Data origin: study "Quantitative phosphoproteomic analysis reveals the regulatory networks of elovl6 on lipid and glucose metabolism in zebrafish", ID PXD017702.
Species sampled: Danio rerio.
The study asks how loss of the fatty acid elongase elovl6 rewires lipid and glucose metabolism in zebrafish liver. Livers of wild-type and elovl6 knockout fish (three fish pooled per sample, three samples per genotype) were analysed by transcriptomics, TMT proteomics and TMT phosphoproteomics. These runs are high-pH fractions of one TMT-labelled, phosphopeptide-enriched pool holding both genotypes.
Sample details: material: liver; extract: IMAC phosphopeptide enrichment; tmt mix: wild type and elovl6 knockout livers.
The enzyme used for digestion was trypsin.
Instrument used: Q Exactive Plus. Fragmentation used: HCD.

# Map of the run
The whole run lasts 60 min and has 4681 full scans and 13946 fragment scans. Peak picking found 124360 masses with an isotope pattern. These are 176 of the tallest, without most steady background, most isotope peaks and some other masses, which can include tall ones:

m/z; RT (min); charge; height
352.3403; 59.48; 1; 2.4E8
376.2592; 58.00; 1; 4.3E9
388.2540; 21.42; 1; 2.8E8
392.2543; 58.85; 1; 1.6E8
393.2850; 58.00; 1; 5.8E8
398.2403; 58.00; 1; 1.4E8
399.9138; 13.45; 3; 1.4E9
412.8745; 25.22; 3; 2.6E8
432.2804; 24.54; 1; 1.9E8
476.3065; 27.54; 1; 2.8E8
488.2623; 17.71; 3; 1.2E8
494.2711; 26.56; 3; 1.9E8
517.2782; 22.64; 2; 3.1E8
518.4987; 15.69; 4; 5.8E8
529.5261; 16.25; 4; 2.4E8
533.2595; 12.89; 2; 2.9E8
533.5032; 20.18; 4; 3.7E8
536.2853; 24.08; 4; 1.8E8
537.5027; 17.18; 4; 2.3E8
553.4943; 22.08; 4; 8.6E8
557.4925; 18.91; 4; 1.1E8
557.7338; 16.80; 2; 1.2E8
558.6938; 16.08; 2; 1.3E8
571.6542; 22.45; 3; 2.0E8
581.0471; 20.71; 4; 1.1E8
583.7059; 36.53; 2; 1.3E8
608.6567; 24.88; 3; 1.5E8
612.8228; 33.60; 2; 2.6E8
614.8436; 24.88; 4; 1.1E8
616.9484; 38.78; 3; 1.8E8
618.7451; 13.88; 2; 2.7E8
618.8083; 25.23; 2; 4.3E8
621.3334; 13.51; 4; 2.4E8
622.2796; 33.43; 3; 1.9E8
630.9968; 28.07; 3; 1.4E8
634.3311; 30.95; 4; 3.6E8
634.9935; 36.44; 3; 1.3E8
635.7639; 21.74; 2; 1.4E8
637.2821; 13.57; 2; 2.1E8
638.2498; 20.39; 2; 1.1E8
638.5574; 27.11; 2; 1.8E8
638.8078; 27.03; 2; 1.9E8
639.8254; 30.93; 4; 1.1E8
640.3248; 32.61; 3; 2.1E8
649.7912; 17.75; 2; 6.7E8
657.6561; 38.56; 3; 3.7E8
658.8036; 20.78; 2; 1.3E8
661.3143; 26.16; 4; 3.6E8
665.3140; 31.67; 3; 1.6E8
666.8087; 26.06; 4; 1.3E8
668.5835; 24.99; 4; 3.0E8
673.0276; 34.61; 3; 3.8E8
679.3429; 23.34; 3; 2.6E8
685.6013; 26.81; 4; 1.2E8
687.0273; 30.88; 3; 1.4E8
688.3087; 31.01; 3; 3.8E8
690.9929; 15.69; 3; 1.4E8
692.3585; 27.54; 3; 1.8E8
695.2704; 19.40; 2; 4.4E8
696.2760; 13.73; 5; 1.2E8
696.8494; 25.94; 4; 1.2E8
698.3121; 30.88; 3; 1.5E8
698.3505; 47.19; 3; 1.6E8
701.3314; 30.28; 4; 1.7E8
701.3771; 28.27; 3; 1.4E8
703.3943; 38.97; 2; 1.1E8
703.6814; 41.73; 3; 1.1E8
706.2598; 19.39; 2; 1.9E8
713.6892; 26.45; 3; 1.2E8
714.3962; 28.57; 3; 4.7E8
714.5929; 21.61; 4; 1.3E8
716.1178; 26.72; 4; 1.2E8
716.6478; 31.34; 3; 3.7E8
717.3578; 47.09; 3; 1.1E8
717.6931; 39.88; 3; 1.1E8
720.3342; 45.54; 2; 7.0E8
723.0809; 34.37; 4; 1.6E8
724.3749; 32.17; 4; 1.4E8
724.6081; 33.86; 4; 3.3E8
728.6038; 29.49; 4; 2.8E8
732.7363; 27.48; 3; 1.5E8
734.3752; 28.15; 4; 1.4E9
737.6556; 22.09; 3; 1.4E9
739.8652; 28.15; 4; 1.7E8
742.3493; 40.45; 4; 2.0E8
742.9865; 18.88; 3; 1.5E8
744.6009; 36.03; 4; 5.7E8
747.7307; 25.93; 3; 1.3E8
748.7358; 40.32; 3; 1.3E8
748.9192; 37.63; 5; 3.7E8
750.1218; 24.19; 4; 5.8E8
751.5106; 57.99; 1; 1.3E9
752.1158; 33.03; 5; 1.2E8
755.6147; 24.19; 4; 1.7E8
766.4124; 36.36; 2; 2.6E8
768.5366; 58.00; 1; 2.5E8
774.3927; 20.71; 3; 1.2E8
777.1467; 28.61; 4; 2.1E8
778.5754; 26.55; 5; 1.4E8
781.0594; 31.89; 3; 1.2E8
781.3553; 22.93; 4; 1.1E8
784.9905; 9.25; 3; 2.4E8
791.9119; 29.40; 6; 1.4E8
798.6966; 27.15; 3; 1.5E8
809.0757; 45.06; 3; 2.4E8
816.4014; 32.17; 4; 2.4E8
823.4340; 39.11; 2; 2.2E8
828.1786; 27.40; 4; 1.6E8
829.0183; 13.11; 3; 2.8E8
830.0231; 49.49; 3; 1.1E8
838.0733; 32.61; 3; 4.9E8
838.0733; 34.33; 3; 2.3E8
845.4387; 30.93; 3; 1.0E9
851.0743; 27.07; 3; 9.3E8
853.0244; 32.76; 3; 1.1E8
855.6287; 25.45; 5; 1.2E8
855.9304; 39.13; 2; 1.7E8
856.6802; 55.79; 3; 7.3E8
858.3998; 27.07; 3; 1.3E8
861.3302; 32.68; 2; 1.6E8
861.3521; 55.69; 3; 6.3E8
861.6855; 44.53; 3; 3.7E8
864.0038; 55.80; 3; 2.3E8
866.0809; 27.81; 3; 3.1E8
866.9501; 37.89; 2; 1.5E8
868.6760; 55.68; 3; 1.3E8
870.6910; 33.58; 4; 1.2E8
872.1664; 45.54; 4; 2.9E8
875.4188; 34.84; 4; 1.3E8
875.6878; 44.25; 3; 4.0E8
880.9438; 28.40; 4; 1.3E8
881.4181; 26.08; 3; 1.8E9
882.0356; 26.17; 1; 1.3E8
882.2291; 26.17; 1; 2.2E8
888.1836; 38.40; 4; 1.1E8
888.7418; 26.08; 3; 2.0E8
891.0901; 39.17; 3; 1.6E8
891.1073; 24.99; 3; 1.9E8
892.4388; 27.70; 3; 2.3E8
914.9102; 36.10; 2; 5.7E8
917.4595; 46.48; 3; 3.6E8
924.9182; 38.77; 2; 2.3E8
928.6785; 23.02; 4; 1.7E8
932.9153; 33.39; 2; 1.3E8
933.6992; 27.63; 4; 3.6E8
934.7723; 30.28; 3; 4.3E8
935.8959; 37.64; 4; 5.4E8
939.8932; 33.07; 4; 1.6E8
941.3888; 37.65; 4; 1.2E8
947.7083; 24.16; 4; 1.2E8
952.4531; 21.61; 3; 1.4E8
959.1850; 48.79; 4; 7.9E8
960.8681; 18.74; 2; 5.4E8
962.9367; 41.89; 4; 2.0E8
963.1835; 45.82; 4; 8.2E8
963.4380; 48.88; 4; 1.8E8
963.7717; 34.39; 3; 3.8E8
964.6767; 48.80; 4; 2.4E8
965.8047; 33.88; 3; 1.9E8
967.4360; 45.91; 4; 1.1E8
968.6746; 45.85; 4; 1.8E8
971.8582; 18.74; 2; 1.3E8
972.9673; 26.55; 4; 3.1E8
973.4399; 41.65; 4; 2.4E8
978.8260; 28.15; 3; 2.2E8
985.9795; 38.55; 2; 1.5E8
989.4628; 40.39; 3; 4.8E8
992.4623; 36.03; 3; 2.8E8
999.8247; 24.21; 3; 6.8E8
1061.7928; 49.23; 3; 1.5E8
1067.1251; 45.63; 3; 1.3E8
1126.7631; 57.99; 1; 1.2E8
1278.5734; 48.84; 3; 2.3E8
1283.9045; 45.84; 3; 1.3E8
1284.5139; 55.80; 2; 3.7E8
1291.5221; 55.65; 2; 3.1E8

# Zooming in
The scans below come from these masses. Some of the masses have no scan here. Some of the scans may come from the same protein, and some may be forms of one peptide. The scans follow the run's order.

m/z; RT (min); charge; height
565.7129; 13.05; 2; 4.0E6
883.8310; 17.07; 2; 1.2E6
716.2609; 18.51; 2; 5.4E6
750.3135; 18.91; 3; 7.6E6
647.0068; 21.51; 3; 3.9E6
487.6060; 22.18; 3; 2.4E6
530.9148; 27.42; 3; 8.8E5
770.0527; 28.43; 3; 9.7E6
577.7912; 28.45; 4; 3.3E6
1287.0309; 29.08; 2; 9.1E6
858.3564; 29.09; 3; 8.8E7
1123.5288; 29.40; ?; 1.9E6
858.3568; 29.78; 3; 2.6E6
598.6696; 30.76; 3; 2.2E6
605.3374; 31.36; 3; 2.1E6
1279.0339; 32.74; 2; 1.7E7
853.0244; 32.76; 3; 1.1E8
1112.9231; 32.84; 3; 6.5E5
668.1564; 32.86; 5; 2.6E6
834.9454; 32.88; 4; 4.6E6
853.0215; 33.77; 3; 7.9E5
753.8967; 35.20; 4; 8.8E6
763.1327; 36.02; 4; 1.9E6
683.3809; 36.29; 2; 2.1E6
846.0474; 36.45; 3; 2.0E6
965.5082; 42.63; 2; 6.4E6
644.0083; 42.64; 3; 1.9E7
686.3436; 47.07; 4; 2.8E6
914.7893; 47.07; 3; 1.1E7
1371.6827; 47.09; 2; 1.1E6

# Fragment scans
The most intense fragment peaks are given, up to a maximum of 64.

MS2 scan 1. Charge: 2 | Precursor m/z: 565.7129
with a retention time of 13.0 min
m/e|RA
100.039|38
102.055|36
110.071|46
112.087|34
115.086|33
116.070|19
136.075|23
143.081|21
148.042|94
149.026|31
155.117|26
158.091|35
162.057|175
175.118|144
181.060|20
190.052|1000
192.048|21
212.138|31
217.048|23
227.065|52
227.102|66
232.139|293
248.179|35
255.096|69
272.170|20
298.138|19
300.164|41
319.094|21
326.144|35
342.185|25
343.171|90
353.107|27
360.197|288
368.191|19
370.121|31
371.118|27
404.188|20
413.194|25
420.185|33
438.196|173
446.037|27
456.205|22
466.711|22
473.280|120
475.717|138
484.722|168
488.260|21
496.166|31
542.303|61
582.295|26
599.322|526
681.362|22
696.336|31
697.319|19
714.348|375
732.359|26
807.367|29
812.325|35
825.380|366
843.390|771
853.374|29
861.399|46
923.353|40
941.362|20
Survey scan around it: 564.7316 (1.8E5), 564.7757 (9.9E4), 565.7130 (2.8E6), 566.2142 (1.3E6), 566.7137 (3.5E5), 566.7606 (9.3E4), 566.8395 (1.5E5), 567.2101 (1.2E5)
Labelled peaks: {"y1": 175.12, "y2": 232.14, "y3": 360.20, "y4": 473.28, "y7": 812.33, "y8": 941.36, "b1": 190.05, "b2": 319.09, "y1-NH3": 158.09, "y3-H2O": 342.19, "y3-NH3": 343.17, "y5-H3PO4": 542.30, "y6-H3PO4": 599.32, "y6-H3PO4++": 300.16, "y7-H3PO4": 714.35, "y8-H3PO4": 843.39, "y8-H2O": 923.35, "b2-CH4SO": 255.10, "b3-CH4SO": 370.12, "a1": 162.06, "imm(E)": 102.06, "imm(R-NH3)": 112.09}
Match: [+42.0106]-M[+15.9949]EDGS[+79.9663]IQGR - confident

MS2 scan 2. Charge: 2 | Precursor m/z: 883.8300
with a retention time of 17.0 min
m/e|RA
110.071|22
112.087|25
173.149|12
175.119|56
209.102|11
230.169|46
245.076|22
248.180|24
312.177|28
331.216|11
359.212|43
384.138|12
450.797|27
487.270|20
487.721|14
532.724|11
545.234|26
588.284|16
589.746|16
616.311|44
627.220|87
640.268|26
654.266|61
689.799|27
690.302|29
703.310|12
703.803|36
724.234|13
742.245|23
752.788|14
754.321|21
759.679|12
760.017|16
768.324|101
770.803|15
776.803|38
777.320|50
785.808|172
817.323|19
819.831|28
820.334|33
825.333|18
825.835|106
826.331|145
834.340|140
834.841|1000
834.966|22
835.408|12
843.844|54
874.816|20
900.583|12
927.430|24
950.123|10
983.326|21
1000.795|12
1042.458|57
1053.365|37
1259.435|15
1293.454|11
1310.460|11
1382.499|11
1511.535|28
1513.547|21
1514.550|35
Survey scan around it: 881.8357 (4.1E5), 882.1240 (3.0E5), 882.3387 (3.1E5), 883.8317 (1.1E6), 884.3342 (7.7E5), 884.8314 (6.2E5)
Labelled peaks: none
Match: unidentified

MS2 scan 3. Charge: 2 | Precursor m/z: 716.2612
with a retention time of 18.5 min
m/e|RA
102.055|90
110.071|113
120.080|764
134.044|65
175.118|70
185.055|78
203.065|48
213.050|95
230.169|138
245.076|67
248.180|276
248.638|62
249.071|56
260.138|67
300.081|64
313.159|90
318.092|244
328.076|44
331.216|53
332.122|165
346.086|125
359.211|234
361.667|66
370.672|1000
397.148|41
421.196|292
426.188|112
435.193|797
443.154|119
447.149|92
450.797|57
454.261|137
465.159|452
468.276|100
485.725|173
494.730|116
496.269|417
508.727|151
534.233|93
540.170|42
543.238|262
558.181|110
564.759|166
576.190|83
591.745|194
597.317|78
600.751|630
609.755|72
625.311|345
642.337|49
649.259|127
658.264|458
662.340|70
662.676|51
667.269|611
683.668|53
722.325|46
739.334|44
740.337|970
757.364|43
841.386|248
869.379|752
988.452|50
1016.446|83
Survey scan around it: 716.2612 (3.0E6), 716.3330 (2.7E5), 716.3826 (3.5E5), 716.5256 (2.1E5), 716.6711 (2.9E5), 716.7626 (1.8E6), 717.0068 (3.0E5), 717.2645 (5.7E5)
Labelled peaks: {"y1": 134.04, "y2": 249.07, "b1": 359.21, "b2": 496.27, "b3": 625.31, "b4": 740.34, "b4++": 370.67, "b5": 869.38, "b5++": 435.19, "b6": 1016.45, "b6++": 508.73, "y3-H3PO4": 318.09, "y4-H3PO4": 465.16, "b4-H2O": 722.33, "b4-H2O++": 361.67, "b5-H2O++": 426.19, "b7-H3PO4++": 543.24, "b8-H3PO4++": 600.75, "a1": 331.22, "a2": 468.28, "a3": 597.32, "a5": 841.39, "a6": 988.45, "parent-H3PO4++": 667.27, "internal-ED": 245.08, "imm(E)": 102.06, "imm(H)": 110.07, "imm(F)": 120.08, "cleaved tag": 230.17}
Match: [+229.1629]-EHEDEFS[+79.9663]DD - confident

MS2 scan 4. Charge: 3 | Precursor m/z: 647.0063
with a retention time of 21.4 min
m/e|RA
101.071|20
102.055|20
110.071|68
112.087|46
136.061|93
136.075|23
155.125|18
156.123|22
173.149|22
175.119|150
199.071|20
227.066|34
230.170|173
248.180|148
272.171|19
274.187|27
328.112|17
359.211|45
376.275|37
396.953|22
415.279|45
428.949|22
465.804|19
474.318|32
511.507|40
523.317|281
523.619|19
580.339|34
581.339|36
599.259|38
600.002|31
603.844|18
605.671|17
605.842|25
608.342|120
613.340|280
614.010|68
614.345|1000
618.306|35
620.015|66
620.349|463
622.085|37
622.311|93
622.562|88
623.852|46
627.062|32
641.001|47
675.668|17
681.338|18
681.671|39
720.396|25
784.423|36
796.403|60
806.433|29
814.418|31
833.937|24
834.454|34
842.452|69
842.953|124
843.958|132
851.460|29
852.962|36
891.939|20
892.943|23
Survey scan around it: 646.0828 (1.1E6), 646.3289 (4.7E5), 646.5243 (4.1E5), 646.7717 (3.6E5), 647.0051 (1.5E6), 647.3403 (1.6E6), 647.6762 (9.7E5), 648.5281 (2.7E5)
Labelled peaks: {"y1": 175.12, "y2": 274.19, "y5": 613.34, "b1": 359.21, "b3++": 415.28, "b4++": 465.80, "b5++": 523.32, "b6++": 580.34, "y7-H3PO4": 796.40, "b9-H3PO4++": 720.40, "b10-H3PO4++": 784.42, "parent-H3PO4+++": 614.35, "parent-H2O+++": 641.00, "imm(Q)": 101.07, "imm(E)": 102.06, "imm(R-NH3)": 112.09, "cleaved tag": 230.17}
Match: [+229.1629]-ELK[+229.1629]TDNS[+79.9663]PNQVR - confident

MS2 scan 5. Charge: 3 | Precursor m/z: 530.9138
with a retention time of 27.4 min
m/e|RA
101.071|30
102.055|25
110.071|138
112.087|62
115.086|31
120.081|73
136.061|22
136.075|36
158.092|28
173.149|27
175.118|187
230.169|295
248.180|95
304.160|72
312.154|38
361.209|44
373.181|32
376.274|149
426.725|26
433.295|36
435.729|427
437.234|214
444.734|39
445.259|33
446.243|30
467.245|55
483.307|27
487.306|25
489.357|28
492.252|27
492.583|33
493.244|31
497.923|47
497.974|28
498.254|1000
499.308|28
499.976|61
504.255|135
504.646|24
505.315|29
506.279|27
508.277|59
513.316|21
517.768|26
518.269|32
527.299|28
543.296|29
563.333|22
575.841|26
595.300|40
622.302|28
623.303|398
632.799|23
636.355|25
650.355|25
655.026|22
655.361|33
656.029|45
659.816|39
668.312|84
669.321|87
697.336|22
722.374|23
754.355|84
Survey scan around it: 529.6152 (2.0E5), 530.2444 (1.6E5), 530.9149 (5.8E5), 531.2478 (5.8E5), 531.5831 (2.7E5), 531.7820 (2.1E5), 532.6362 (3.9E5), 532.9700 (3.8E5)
Labelled peaks: {"y1": 175.12, "y2": 304.16, "b1": 361.21, "b2": 508.28, "b3": 623.30, "b4": 722.37, "y1-NH3": 158.09, "y3-H3PO4": 373.18, "y8-H3PO4++": 435.73, "y9-H3PO4++": 493.24, "b10-H3PO4++": 659.82, "parent-H3PO4+++": 498.25, "imm(Q)": 101.07, "imm(E)": 102.06, "imm(R-NH3)": 112.09, "imm(F)": 120.08, "cleaved tag": 230.17}
Match: [+229.1629]-MFDVGGQRS[+79.9663]ER - confident

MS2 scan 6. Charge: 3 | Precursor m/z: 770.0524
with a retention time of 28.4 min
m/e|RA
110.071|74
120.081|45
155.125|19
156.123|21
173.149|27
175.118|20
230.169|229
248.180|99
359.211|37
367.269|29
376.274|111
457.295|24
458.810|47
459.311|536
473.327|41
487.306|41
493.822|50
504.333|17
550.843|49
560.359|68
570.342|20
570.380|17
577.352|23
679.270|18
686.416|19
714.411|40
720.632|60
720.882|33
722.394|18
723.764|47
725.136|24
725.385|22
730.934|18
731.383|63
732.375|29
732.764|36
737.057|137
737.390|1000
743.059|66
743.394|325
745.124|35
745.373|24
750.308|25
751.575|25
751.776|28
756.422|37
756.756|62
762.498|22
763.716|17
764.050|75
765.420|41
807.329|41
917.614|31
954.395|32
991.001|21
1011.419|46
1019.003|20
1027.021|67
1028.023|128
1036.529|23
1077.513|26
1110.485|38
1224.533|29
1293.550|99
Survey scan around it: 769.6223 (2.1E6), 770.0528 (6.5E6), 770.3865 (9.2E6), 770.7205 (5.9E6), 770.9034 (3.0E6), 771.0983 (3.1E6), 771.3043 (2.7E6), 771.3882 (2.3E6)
Labelled peaks: {"y1": 376.27, "y2++": 367.27, "y4": 917.61, "y4++": 459.31, "b1": 359.21, "b3": 679.27, "b4": 750.31, "b5": 807.33, "b6": 954.40, "b7": 1011.42, "b8": 1110.49, "b9": 1224.53, "y5-H3PO4++": 493.82, "y6-H3PO4++": 550.84, "y10-H3PO4++": 730.93, "b10-H3PO4": 1293.55, "parent-H3PO4+++": 737.39, "parent-H2O+++": 764.05, "imm(F)": 120.08, "cleaved tag": 230.17}
Match: [+229.1629]-EC[+57.0215]C[+57.0215]AGFGVNS[+79.9663]PSK[+229.1629]K[+229.1629] - confident

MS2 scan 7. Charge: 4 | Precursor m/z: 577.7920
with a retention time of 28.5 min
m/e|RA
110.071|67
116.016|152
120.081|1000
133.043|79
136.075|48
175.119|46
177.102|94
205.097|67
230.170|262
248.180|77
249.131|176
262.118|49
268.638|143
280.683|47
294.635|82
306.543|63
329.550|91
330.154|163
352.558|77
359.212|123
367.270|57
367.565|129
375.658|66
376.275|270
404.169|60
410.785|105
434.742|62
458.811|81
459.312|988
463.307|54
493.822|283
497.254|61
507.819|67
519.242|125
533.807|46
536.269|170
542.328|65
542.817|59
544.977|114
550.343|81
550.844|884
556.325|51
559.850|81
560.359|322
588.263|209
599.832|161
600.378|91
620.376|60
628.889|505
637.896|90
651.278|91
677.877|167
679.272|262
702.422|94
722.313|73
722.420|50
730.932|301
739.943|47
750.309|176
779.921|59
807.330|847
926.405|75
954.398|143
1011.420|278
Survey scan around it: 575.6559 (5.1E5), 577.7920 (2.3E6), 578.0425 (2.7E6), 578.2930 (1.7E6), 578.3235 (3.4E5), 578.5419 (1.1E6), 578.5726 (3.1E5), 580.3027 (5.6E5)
Same neutral mass as scan 6, at another charge and at about the same time. The peaks in common include scan 6's b3, b4, b5, b6, b7, y1, y2++ and y4++.
Labelled peaks: {"y1": 376.28, "y2++": 367.27, "y3++": 410.79, "y4++": 459.31, "y4+++": 306.54, "y6++": 599.83, "y8++": 677.88, "y10++": 779.92, "b1": 359.21, "b2": 519.24, "b3": 679.27, "b4": 750.31, "b5": 807.33, "b6": 954.40, "b7": 1011.42, "y5-H3PO4++": 493.82, "y5-H2O++": 533.81, "y6-H3PO4++": 550.84, "y7-H3PO4++": 600.38, "y8-H3PO4++": 628.89, "y9-H3PO4++": 702.42, "y10-H3PO4++": 730.93, "a3": 651.28, "a4": 722.31, "a6": 926.41, "internal-GF-CO": 177.10, "internal-GF": 205.10, "internal-GFG": 262.12, "imm(F)": 120.08, "imm(C(cam))": 133.04, "cleaved tag": 230.17}
Match: [+229.1629]-EC[+57.0215]C[+57.0215]AGFGVNS[+79.9663]PSK[+229.1629]K[+229.1629] - confident

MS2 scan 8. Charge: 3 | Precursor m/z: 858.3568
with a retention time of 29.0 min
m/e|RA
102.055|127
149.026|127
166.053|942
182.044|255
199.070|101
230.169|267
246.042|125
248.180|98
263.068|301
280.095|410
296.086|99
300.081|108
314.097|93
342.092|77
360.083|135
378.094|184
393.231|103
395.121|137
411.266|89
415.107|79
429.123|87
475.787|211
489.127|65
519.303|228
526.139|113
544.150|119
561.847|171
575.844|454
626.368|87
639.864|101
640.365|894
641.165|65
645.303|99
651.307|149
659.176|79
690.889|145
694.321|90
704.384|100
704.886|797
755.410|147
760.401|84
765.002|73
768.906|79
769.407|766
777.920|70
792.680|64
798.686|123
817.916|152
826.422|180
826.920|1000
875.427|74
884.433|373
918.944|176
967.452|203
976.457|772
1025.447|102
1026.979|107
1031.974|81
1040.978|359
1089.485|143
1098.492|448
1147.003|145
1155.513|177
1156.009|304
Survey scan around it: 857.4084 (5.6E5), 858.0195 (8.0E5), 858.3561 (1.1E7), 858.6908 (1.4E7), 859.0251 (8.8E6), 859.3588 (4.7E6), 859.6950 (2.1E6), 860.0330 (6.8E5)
Labelled peaks: {"y1": 166.05, "y2": 280.10, "y3": 395.12, "b1": 393.23, "b3++": 411.27, "b4++": 475.79, "b5++": 519.30, "b6++": 575.84, "b7++": 640.37, "b8++": 704.89, "b9++": 769.41, "b10++": 826.92, "b11++": 884.43, "b13++": 1025.45, "y2-NH3": 263.07, "y3-NH3": 378.09, "b9-H2O++": 760.40, "b10-H2O++": 817.92, "b11-H2O++": 875.43, "b12-H3PO4++": 918.94, "b13-H3PO4++": 976.46, "b14-H3PO4++": 1040.98, "b15-H3PO4++": 1098.49, "b16-H3PO4++": 1155.51, "imm(E)": 102.06, "cleaved tag": 230.17, "b16-H3PO4++ M+1": 1156.01}
Match: [+229.1629]-YAK[+229.1629]ESLEEEDDS[+79.9663]DEDNM[+15.9949] - confident

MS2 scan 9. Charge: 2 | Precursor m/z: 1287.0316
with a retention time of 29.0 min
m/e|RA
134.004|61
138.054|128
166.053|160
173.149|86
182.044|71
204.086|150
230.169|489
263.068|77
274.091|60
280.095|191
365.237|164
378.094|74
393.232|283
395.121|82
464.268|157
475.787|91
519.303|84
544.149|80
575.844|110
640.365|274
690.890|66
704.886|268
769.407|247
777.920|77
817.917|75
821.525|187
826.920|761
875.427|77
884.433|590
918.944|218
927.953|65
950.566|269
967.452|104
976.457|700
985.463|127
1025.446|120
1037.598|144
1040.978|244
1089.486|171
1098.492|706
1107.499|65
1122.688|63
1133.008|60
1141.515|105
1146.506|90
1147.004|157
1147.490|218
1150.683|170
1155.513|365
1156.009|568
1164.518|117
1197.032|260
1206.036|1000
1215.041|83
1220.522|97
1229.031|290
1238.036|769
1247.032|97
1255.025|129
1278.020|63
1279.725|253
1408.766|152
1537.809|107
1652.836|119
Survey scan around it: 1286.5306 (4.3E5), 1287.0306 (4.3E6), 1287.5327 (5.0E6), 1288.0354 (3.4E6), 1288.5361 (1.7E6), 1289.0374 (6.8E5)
The same neutral mass as scan 8, at another charge and at about the same time. Recurring here: that scan's b8++, b9++, b10++, b11++, b13++, y1, y2 and y3.
Labelled peaks: {"y1": 166.05, "y2": 280.10, "y3": 395.12, "b1": 393.23, "b2": 464.27, "b3": 821.53, "b4": 950.57, "b5": 1037.60, "b6": 1150.68, "b7": 1279.73, "b8": 1408.77, "b8++": 704.89, "b9": 1537.81, "b9++": 769.41, "b10": 1652.84, "b10++": 826.92, "b11++": 884.43, "b13++": 1025.45, "b15++": 1147.49, "y2-NH3": 263.07, "y3-NH3": 378.09, "b10-H2O++": 817.92, "b11-H2O++": 875.43, "b12-H3PO4++": 918.94, "b13-H3PO4++": 976.46, "b14-H3PO4++": 1040.98, "b15-H3PO4++": 1098.49, "b16-H3PO4++": 1155.51, "a1": 365.24, "a6": 1122.69, "parent-H3PO4++": 1238.04, "parent-CH4SO++": 1255.03, "parent-H2O++": 1278.02, "cleaved tag": 230.17, "b16-H3PO4++ M+1": 1156.01}
Match: [+229.1629]-YAK[+229.1629]ESLEEEDDS[+79.9663]DEDNM[+15.9949] - confident

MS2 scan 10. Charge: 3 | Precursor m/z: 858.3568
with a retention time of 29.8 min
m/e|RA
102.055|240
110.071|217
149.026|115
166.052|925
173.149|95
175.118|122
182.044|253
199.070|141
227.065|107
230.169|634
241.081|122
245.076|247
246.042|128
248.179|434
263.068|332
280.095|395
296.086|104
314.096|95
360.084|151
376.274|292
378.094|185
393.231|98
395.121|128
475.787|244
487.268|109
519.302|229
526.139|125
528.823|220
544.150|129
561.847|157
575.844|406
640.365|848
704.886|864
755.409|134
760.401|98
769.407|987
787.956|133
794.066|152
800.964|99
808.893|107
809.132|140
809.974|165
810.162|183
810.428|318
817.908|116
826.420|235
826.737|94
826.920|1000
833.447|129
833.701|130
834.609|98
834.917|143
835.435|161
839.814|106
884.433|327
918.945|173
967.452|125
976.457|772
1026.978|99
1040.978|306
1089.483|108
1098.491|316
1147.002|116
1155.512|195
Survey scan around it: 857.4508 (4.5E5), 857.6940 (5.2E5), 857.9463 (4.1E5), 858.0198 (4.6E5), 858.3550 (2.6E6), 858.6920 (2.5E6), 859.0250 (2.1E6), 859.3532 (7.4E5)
Same precursor as scan 8. Recurring here: that scan's b7++, b8++, b9++, b10++, b11++, y1, y2 and y3.
Labelled peaks: {"y1": 166.05, "y2": 280.10, "y3": 395.12, "b1": 393.23, "b4++": 475.79, "b5++": 519.30, "b6++": 575.84, "b7++": 640.37, "b8++": 704.89, "b9++": 769.41, "b10++": 826.92, "b11++": 884.43, "y2-NH3": 263.07, "y3-NH3": 378.09, "b9-H2O++": 760.40, "b10-H2O++": 817.91, "b12-H3PO4++": 918.95, "b13-H3PO4++": 976.46, "b14-H3PO4++": 1040.98, "b15-H3PO4++": 1098.49, "b16-H3PO4++": 1155.51, "internal-ED-H2O": 227.07, "internal-ED": 245.08, "imm(E)": 102.06, "cleaved tag": 230.17}
Match: [+229.1629]-YAK[+229.1629]ESLEEEDDS[+79.9663]DEDNM[+15.9949] - confident

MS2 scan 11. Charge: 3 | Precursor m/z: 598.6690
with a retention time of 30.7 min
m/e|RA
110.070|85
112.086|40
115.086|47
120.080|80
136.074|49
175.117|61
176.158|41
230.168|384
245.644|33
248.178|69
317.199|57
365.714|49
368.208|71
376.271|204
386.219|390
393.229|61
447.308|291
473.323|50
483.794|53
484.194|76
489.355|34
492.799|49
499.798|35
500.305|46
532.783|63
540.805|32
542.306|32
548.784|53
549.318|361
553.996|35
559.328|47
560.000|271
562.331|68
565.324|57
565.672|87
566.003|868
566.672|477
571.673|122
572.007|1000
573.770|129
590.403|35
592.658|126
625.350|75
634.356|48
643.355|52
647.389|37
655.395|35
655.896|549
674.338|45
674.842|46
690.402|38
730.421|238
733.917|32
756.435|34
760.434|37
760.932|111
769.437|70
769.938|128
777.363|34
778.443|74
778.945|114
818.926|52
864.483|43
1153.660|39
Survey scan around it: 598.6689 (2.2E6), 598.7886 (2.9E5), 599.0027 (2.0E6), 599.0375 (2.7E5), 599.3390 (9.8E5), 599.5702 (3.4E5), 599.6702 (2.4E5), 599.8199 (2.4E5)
Labelled peaks: {"y1": 376.27, "y2": 447.31, "y3": 562.33, "y5": 730.42, "y5++": 365.71, "y7++": 500.31, "y10++": 655.90, "b1": 317.20, "b2": 484.19, "b7++": 532.78, "b10++": 674.34, "y10-NH3++": 647.39, "y11-H3PO4++": 690.40, "b2-H3PO4": 386.22, "b5-H2O": 777.36, "b7-H3PO4++": 483.79, "b10-H3PO4++": 625.35, "parent-H3PO4+++": 566.00, "parent-H2O+++": 592.66, "imm(R-NH3)": 112.09, "cleaved tag": 230.17, "b10++ M+1": 674.84}
Match: [+229.1629]-SS[+79.9663]PLTLRPADAK[+229.1629] - confident

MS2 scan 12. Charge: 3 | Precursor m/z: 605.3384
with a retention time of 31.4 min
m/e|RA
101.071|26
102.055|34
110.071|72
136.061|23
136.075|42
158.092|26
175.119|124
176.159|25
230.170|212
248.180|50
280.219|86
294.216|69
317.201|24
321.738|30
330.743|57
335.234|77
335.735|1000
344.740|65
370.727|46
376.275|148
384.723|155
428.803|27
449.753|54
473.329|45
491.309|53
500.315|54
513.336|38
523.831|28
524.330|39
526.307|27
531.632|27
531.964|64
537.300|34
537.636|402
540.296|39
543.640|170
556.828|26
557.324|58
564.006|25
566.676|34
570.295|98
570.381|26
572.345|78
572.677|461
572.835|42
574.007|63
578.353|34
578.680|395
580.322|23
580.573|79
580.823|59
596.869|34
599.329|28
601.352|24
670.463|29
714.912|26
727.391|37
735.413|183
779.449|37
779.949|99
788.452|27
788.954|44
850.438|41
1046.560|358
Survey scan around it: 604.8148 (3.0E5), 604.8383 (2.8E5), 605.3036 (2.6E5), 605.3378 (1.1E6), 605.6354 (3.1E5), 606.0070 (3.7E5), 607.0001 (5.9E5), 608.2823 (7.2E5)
Labelled peaks: {"y1": 175.12, "y5": 572.35, "y6": 735.41, "y7": 850.44, "y9": 1046.56, "b1++": 294.22, "b2++": 384.72, "b5++": 540.30, "y1-NH3": 158.09, "b2-H3PO4": 670.46, "b2-H3PO4++": 335.74, "b5-H3PO4++": 491.31, "b6-H3PO4++": 572.84, "b7-H3PO4++": 601.35, "b9-H3PO4++": 714.91, "parent-H3PO4+++": 572.68, "parent-H2O+++": 599.33, "imm(Q)": 101.07, "imm(Y)": 136.08, "cleaved tag": 230.17}
Match: [+229.1629]-K[+229.1629]T[+79.9663]PVDYGVQIR - confident

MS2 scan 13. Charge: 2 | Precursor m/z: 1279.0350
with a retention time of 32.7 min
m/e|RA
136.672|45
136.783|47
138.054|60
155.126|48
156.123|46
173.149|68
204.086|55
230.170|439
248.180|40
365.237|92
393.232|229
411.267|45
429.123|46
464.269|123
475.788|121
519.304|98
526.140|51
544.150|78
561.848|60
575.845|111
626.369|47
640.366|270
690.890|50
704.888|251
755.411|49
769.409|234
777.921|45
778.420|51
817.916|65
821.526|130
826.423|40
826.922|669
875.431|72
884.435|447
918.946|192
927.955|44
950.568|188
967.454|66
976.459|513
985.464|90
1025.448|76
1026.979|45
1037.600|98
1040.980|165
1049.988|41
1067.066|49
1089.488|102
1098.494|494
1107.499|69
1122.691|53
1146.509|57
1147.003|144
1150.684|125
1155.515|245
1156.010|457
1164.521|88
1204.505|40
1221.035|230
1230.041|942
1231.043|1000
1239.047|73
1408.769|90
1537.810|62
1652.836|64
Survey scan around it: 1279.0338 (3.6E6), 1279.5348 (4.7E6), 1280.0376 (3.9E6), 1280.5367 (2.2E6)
Relative to scan 8, the neutral mass is about 15.99 Da lighter. Recurring here: scan 8's b1, b8++, b9++, b10++, b11++ and b13++.
Labelled peaks: {"b1": 393.23, "b2": 464.27, "b3": 821.53, "b4": 950.57, "b5": 1037.60, "b6": 1150.68, "b8": 1408.77, "b8++": 704.89, "b9": 1537.81, "b9++": 769.41, "b10": 1652.84, "b10++": 826.92, "b11++": 884.44, "b13++": 1025.45, "b16++": 1204.51, "b10-H2O++": 817.92, "b11-H2O++": 875.43, "b12-H3PO4++": 918.95, "b13-H3PO4++": 976.46, "b14-H3PO4++": 1040.98, "b15-H3PO4++": 1098.49, "b16-H3PO4++": 1155.52, "a1": 365.24, "a6": 1122.69, "parent-H3PO4++": 1230.04, "cleaved tag": 230.17, "b16-H3PO4++ M+1": 1156.01}
Match: [+229.1629]-YAK[+229.1629]ESLEEEDDS[+79.9663]DEDNM - confident

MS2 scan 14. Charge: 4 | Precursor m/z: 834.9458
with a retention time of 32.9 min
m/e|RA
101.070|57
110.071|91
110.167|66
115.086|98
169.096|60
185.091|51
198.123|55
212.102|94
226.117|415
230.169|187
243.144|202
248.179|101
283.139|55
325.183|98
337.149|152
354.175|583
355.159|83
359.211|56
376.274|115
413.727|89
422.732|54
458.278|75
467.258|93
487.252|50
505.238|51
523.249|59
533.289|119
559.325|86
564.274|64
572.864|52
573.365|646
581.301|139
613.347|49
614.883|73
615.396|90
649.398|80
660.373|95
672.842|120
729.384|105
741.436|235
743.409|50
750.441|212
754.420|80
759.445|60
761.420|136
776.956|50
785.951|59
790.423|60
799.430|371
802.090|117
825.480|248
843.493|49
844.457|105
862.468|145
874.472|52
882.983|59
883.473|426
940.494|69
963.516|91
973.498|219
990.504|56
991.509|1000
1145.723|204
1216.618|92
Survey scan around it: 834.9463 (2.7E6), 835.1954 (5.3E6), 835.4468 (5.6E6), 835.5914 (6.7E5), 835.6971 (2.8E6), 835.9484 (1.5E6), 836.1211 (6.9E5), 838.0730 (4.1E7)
Labelled peaks: {"y1": 376.27, "y6": 1145.72, "y6++": 573.37, "y10++": 799.43, "y10+++": 533.29, "y12++": 883.47, "y13++": 940.49, "b1": 359.21, "b2": 458.28, "b3": 559.33, "b4": 660.37, "b5": 761.42, "b6": 862.47, "b7": 991.51, "b9": 1216.62, "y7-H3PO4++": 614.88, "y10-H3PO4++": 750.44, "y10-H2O++": 790.42, "y12-H2O++": 874.47, "b5-H2O": 743.41, "b6-H2O": 844.46, "b7-H2O": 973.50, "a7": 963.52, "internal-PA": 169.10, "internal-PS": 185.09, "internal-PQ-CO": 198.12, "internal-NP": 212.10, "internal-PQ": 226.12, "internal-NPA": 283.14, "internal-LNP": 325.18, "internal-EPQ-H2O": 337.15, "internal-PQQ": 354.18, "internal-EPQ": 355.16, "internal-PQQL": 467.26, "internal-PQQLN": 581.30, "imm(Q)": 101.07, "cleaved tag": 230.17}
Match: [+229.1629]-EVTTTTEPQQLNPAPSST[+79.9663]PESVK[+229.1629]K[+229.1629] - fairly confident

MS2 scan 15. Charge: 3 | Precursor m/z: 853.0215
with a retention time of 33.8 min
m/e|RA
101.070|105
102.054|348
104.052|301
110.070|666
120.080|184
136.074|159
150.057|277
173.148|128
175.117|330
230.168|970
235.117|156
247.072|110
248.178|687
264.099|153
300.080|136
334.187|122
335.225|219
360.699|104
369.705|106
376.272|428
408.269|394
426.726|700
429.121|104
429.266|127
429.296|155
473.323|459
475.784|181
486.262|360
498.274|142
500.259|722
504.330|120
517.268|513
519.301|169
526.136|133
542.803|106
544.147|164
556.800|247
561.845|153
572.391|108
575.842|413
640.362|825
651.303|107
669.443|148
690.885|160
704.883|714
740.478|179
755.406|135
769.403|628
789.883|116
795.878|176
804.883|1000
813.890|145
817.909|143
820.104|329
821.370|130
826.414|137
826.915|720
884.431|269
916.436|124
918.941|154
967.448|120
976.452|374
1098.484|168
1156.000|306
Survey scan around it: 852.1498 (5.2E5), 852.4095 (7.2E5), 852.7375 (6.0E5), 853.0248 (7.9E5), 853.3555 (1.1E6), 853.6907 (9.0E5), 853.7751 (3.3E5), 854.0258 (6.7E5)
The same neutral mass as scan 13, in a different charge state. Shared peaks include that scan's b8++, b9++, b10++ and b11++.
Labelled peaks: {"y1": 150.06, "y2": 264.10, "b4++": 475.78, "b5++": 519.30, "b6++": 575.84, "b7++": 640.36, "b8++": 704.88, "b9++": 769.40, "b10++": 826.92, "b11++": 884.43, "y2-NH3": 247.07, "b10-H2O++": 817.91, "b12-H3PO4++": 918.94, "b13-H3PO4++": 976.45, "b15-H3PO4++": 1098.48, "imm(E)": 102.05, "imm(M)": 104.05, "imm(Y)": 136.07, "cleaved tag": 230.17}
Match: [+229.1629]-YAK[+229.1629]ESLEEEDDS[+79.9663]DEDNM - confident

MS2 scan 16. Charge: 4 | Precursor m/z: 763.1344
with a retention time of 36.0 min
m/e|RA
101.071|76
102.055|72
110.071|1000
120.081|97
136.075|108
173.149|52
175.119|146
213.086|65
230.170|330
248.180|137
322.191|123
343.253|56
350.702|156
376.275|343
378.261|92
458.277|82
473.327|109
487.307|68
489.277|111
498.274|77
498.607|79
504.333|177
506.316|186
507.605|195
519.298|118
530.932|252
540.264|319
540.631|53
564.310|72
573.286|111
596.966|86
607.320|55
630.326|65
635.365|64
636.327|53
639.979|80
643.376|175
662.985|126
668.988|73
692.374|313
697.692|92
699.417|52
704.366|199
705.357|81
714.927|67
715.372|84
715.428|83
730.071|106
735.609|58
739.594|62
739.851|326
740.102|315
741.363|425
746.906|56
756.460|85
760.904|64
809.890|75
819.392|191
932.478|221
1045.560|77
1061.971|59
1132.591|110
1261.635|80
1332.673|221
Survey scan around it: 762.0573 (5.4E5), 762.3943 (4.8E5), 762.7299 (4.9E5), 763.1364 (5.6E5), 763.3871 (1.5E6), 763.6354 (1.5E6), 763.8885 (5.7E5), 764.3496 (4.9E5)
Labelled peaks: {"y1": 175.12, "y4": 489.28, "y6": 704.37, "y7": 819.39, "y8": 932.48, "y9": 1045.56, "y10": 1132.59, "y11": 1261.64, "y12": 1332.67, "b9++": 741.36, "b10++": 809.89, "b10+++": 540.26, "b11+++": 573.29, "b12+++": 596.97, "b13+++": 639.98, "b14+++": 668.99, "b3-H3PO4++": 378.26, "b4-H3PO4++": 458.28, "b9-H3PO4++": 692.37, "b10-H3PO4++": 760.90, "imm(E)": 102.06, "imm(H)": 110.07, "cleaved tag": 230.17}
Match: [+229.1629]-VK[+229.1629]S[+79.9663]C[+57.0215]PEGANHVAESLIDTNSNLR - confident

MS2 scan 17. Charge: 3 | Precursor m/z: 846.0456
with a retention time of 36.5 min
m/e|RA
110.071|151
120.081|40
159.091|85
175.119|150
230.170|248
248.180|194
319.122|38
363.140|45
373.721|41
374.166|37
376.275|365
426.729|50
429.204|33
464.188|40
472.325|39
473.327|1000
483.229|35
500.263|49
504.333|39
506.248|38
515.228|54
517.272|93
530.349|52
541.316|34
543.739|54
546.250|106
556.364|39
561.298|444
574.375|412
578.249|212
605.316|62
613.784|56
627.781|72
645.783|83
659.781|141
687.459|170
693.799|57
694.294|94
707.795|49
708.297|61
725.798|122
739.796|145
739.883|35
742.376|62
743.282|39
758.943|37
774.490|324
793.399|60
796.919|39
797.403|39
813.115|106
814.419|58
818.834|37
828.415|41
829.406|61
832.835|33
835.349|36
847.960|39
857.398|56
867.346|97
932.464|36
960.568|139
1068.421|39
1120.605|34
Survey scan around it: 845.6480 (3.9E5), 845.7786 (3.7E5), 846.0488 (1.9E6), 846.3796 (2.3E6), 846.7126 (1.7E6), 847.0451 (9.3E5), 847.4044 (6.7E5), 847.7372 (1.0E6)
Labelled peaks: {"y1": 376.28, "y2": 473.33, "y3": 574.38, "y4": 687.46, "y5": 774.49, "y6": 960.57, "y7": 1120.61, "b2": 506.25, "b3": 605.32, "b4": 742.38, "b5": 857.40, "b5++": 429.20, "b7++": 515.23, "b8++": 543.74, "y3-H2O": 556.36, "b3-CH4SO": 541.32, "b5-CH4SO": 793.40, "b9-H3PO4++": 578.25, "b10-H3PO4++": 659.78, "b11-H3PO4++": 739.80, "b12-H3PO4++": 832.84, "a5": 829.41, "imm(H)": 110.07, "imm(W)": 159.09, "cleaved tag": 230.17}
Match: [+229.1629]-M[+15.9949]EVHDGDGS[+79.9663]YC[+57.0215]WSITPK[+229.1629] - confident

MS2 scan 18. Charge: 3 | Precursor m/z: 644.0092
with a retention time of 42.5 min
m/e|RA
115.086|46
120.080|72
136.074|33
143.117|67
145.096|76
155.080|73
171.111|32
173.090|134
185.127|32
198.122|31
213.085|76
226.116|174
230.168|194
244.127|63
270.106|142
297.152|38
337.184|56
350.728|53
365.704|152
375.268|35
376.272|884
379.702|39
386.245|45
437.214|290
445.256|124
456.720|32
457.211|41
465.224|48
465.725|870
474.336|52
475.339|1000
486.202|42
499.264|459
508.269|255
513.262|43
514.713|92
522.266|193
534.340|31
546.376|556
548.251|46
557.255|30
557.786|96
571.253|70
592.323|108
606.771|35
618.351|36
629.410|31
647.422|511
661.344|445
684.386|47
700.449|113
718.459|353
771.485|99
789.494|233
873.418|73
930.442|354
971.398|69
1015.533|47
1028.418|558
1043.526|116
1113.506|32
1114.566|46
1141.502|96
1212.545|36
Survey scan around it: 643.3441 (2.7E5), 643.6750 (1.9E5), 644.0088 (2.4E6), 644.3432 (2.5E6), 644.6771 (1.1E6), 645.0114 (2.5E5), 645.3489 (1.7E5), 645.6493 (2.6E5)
Labelled peaks: {"y1": 376.27, "y2": 475.34, "y3": 546.38, "y4": 647.42, "y5": 718.46, "y6": 789.49, "b2": 445.26, "b3": 592.32, "b6": 971.40, "b7": 1028.42, "b8": 1141.50, "b9": 1212.55, "y4-H2O": 629.41, "y5-H2O": 700.45, "y5-H2O++": 350.73, "y6-H2O": 771.49, "y6-H2O++": 386.25, "b4-H3PO4": 661.34, "b6-H3PO4": 873.42, "b7-H3PO4": 930.44, "b8-H3PO4": 1043.53, "b9-H3PO4": 1114.57, "a8": 1113.51, "internal-GL-CO": 143.12, "internal-AT-CO": 145.10, "internal-AT-H2O": 155.08, "internal-GL": 171.11, "internal-AT": 173.09, "internal-LA": 185.13, "internal-PD": 213.09, "internal-AAT-H2O": 226.12, "internal-AAT": 244.13, "internal-PDG": 270.11, "imm(F)": 120.08, "cleaved tag": 230.17}
Match: [+229.1629]-SQFS[+79.9663]PDGLAATAVK[+229.1629] - confident

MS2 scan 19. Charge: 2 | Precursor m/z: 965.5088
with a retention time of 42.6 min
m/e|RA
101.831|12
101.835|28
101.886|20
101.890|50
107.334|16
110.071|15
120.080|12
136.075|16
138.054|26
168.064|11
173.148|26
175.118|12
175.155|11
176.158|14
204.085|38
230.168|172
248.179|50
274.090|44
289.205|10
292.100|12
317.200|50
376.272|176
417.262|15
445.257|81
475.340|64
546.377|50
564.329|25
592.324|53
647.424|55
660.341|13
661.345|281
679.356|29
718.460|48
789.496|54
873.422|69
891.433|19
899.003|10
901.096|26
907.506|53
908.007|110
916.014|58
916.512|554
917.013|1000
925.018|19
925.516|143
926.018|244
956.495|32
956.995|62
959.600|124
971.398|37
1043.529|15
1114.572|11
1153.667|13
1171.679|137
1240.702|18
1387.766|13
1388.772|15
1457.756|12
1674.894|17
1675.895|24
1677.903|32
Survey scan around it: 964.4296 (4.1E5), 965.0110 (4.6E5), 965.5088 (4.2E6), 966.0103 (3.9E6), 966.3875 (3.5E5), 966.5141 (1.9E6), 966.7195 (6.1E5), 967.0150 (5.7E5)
Same neutral mass as scan 18, in a different charge state and at about the same time. Recurring here: scan 18's b3, b6, y1, y2, y3, y4, y5 and y6.
Labelled peaks: {"y1": 376.27, "y2": 475.34, "y3": 546.38, "y4": 647.42, "y5": 718.46, "y6": 789.50, "y8": 959.60, "y10": 1171.68, "b1": 317.20, "b2": 445.26, "b3": 592.32, "b6": 971.40, "y10-H2O": 1153.67, "y11-H3PO4": 1240.70, "y12-H3PO4": 1387.77, "b4-H3PO4": 661.35, "b6-H3PO4": 873.42, "b8-H3PO4": 1043.53, "b9-H3PO4": 1114.57, "a1": 289.21, "a2": 417.26, "a3": 564.33, "parent-H3PO4++": 916.51, "parent-H2O++": 956.50, "parent-NH3++": 957.00, "imm(F)": 120.08, "cleaved tag": 230.17, "parent-H3PO4++ M+1": 917.01, "y12-H3PO4 M+1": 1388.77}
Match: [+229.1629]-SQFS[+79.9663]PDGLAATAVK[+229.1629] - confident

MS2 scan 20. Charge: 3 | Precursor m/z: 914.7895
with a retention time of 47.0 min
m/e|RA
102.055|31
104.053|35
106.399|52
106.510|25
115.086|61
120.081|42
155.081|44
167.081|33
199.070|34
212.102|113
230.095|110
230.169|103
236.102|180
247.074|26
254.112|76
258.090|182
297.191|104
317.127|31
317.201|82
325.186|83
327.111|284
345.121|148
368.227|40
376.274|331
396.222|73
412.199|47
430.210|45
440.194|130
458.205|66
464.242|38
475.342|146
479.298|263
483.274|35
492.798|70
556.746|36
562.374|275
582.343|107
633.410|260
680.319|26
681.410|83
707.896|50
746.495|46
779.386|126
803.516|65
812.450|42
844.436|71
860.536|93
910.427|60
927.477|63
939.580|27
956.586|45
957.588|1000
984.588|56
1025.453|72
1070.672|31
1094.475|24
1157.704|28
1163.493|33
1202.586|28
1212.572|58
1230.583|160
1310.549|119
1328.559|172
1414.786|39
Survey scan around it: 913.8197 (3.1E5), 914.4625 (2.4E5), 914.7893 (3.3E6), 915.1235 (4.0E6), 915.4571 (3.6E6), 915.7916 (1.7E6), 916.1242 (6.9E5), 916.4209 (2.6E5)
Labelled peaks: {"y1": 376.27, "y2": 475.34, "y3": 562.37, "y4": 633.41, "y5": 746.50, "y6": 803.52, "y7": 860.54, "y8": 957.59, "y8++": 479.30, "y9": 1070.67, "y10": 1157.70, "y12": 1414.79, "y12++": 707.90, "b1": 317.20, "b4": 680.32, "b5": 779.39, "b6": 910.43, "b7": 1025.45, "b10": 1328.56, "y8-H2O": 939.58, "b3-H3PO4": 483.27, "b4-H3PO4": 582.34, "b5-H3PO4": 681.41, "b6-H3PO4": 812.45, "b7-H3PO4": 927.48, "b8-H2O": 1094.48, "b10-H3PO4": 1230.58, "b10-H2O": 1310.55, "internal-PG": 155.08, "internal-PGG": 212.10, "internal-PC[+57.0215]-CO": 230.10, "internal-MD": 247.07, "internal-PC[+57.0215]": 258.09, "internal-LPGG": 325.19, "internal-PC[+57.0215]S-H2O": 327.11, "internal-PC[+57.0215]S": 345.12, "internal-PGGLA": 396.22, "internal-PC[+57.0215]SL": 458.21, "imm(E)": 102.06, "imm(M)": 104.05, "cleaved tag": 230.17}
Match: [+229.1629]-SPS[+79.9663]VVMDSSEPC[+57.0215]SLPGGLASVK[+229.1629] - fairly confident / [+229.1629]-S[+79.9663]PSVVMDSSEPC[+57.0215]SLPGGLASVK[+229.1629] - doubtful
Positional isomers that this scan does not fully resolve.

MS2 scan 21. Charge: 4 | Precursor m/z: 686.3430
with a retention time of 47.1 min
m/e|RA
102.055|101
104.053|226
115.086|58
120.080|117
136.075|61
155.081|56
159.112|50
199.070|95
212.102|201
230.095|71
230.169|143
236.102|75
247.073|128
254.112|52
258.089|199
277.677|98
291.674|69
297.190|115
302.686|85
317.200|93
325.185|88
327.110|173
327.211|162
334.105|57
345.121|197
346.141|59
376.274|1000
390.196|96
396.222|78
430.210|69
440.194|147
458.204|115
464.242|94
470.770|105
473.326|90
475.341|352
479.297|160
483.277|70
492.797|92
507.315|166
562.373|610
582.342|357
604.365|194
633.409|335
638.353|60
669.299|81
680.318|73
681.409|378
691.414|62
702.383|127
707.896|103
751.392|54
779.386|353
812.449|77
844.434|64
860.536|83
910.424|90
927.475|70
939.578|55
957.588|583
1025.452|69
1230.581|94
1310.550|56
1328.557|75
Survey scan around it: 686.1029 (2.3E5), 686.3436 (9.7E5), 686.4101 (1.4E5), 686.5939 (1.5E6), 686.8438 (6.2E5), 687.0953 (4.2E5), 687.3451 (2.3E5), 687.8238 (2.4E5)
Same neutral mass as scan 20, in a different charge state and at about the same time. Shared peaks include that scan's y1, y2, y3, y4, y7, y8, y8++ and y12++.
Labelled peaks: {"y1": 376.27, "y2": 475.34, "y3": 562.37, "y4": 633.41, "y7": 860.54, "y8": 957.59, "y8++": 479.30, "y12++": 707.90, "b1": 317.20, "b4": 680.32, "b5": 779.39, "b6": 910.42, "b7": 1025.45, "b10": 1328.56, "y8-H2O": 939.58, "b3-H3PO4": 483.28, "b4-H3PO4": 582.34, "b5-H3PO4": 681.41, "b6-H3PO4": 812.45, "b7-H3PO4": 927.48, "b10-H3PO4": 1230.58, "b10-H2O": 1310.55, "a5": 751.39, "internal-PG": 155.08, "internal-PGG": 212.10, "internal-PC[+57.0215]-CO": 230.10, "internal-MD": 247.07, "internal-PC[+57.0215]": 258.09, "internal-LPGG": 325.19, "internal-PC[+57.0215]S-H2O": 327.11, "internal-MDS": 334.11, "internal-PC[+57.0215]S": 345.12, "internal-VMD": 346.14, "internal-PGGLA": 396.22, "internal-PC[+57.0215]SL": 458.20, "imm(E)": 102.06, "imm(M)": 104.05, "cleaved tag": 230.17}
Match: [+229.1629]-SPS[+79.9663]VVMDSSEPC[+57.0215]SLPGGLASVK[+229.1629] - fairly confident / [+229.1629]-S[+79.9663]PSVVMDSSEPC[+57.0215]SLPGGLASVK[+229.1629] - doubtful
Positional isomers that this scan does not fully resolve.

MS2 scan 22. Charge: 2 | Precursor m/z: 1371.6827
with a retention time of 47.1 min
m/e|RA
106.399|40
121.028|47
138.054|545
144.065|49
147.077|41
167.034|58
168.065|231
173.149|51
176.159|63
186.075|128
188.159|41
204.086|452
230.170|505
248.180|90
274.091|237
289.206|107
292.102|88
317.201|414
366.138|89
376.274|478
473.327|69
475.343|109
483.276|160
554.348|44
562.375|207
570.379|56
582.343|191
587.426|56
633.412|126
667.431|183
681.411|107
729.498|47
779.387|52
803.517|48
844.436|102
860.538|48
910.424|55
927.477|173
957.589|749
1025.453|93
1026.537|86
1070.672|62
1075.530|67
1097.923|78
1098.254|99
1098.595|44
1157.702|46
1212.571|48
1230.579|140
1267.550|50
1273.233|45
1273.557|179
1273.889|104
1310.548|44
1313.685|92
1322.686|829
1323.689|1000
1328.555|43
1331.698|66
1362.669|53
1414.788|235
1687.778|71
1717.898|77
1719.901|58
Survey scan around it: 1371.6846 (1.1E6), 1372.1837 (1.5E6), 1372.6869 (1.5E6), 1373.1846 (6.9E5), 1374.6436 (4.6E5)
The same neutral mass as scan 20, at another charge and at about the same time. Shared peaks include scan 20's y3, y4, y6, y7, y8, y9, y10 and y12.
Labelled peaks: {"y1": 376.27, "y2": 475.34, "y3": 562.38, "y4": 633.41, "y6": 803.52, "y7": 860.54, "y8": 957.59, "y9": 1070.67, "y10": 1157.70, "y12": 1414.79, "y15": 1717.90, "b1": 317.20, "b5": 779.39, "b6": 910.42, "b7": 1025.45, "b10": 1328.56, "b3-H3PO4": 483.28, "b4-H3PO4": 582.34, "b5-H3PO4": 681.41, "b7-H3PO4": 927.48, "b10-H3PO4": 1230.58, "b10-H2O": 1310.55, "b14-H3PO4": 1687.78, "a1": 289.21, "parent-H3PO4++": 1322.69, "parent-H2O++": 1362.67, "internal-S[+79.9663]VV": 366.14, "cleaved tag": 230.17}
Match: [+229.1629]-SPS[+79.9663]VVMDSSEPC[+57.0215]SLPGGLASVK[+229.1629] - fairly confident / [+229.1629]-S[+79.9663]PSVVMDSSEPC[+57.0215]SLPGGLASVK[+229.1629] - doubtful
Positional isomers that this scan does not fully resolve.

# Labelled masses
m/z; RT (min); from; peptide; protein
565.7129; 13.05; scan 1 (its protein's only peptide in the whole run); [+42.0106]-M[+15.9949]EDGS[+79.9663]IQGR; aqp7 (rests on one peptide)
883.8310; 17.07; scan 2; unknown; -
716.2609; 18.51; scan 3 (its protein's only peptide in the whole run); [+229.1629]-EHEDEFS[+79.9663]DD; si:ch211-148l7.4 (rests on one peptide)
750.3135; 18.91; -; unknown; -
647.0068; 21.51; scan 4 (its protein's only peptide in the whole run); [+229.1629]-ELK[+229.1629]TDNS[+79.9663]PNQVR; ptbp1a (rests on one peptide)
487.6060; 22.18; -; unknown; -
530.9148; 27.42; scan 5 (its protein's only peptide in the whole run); [+229.1629]-MFDVGGQRS[+79.9663]ER; gnaia (rests on one peptide)
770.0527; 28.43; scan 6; [+229.1629]-EC[+57.0215]C[+57.0215]AGFGVNS[+79.9663]PSK[+229.1629]K[+229.1629]; heatr3
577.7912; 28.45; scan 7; [+229.1629]-EC[+57.0215]C[+57.0215]AGFGVNS[+79.9663]PSK[+229.1629]K[+229.1629]; heatr3
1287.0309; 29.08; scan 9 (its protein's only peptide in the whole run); [+229.1629]-YAK[+229.1629]ESLEEEDDS[+79.9663]DEDNM[+15.9949]; psma3 (rests on one peptide)
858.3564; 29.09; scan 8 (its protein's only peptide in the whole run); [+229.1629]-YAK[+229.1629]ESLEEEDDS[+79.9663]DEDNM[+15.9949]; psma3 (rests on one peptide)
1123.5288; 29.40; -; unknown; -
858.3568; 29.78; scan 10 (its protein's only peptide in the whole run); [+229.1629]-YAK[+229.1629]ESLEEEDDS[+79.9663]DEDNM[+15.9949]; psma3 (rests on one peptide)
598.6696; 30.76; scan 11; [+229.1629]-SS[+79.9663]PLTLRPADAK[+229.1629]; xirp2a
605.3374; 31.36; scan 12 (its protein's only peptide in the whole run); [+229.1629]-K[+229.1629]T[+79.9663]PVDYGVQIR; cgna (rests on one peptide)
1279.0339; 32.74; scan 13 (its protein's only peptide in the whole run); [+229.1629]-YAK[+229.1629]ESLEEEDDS[+79.9663]DEDNM; psma3 (rests on one peptide)
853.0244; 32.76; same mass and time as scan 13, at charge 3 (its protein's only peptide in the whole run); [+229.1629]-YAK[+229.1629]ESLEEEDDS[+79.9663]DEDNM; psma3 (rests on one peptide)
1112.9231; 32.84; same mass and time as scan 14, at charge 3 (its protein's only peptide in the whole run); [+229.1629]-EVTTTTEPQQLNPAPSST[+79.9663]PESVK[+229.1629]K[+229.1629]; plekho2 (rests on one peptide)
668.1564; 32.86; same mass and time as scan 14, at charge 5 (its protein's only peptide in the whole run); [+229.1629]-EVTTTTEPQQLNPAPSST[+79.9663]PESVK[+229.1629]K[+229.1629]; plekho2 (rests on one peptide)
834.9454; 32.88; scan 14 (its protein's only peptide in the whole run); [+229.1629]-EVTTTTEPQQLNPAPSST[+79.9663]PESVK[+229.1629]K[+229.1629]; plekho2 (rests on one peptide)
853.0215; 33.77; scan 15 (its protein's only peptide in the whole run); [+229.1629]-YAK[+229.1629]ESLEEEDDS[+79.9663]DEDNM; psma3 (rests on one peptide)
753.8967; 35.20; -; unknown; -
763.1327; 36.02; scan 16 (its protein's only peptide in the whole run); [+229.1629]-VK[+229.1629]S[+79.9663]C[+57.0215]PEGANHVAESLIDTNSNLR; ripk1l (rests on one peptide)
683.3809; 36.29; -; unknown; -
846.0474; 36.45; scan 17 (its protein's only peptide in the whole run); [+229.1629]-M[+15.9949]EVHDGDGS[+79.9663]YC[+57.0215]WSITPK[+229.1629]; si:ch73-111k22.3 (rests on one peptide)
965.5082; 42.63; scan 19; [+229.1629]-SQFS[+79.9663]PDGLAATAVK[+229.1629]; heatr3
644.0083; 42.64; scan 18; [+229.1629]-SQFS[+79.9663]PDGLAATAVK[+229.1629]; heatr3
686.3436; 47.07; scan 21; [+229.1629]-SPS[+79.9663]VVMDSSEPC[+57.0215]SLPGGLASVK[+229.1629] (site uncertain); xirp2a
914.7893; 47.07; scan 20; [+229.1629]-SPS[+79.9663]VVMDSSEPC[+57.0215]SLPGGLASVK[+229.1629] (site uncertain); xirp2a
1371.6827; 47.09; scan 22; [+229.1629]-SPS[+79.9663]VVMDSSEPC[+57.0215]SLPGGLASVK[+229.1629] (site uncertain); xirp2a

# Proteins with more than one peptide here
- Scans 6, 7, 18 and 19: 2 peptides of HEAT repeat-containing 3 (heatr3, Q6P3I0). These scans cover residues 12-25 and 132-145 of its 682 residues.
- Scans 11, 20, 21 and 22: 2 peptides of Xin actin-binding repeat-containing 2a (xirp2a, F8W4U4). These scans cover residues 20-31 and 128-149 of its 3315 residues.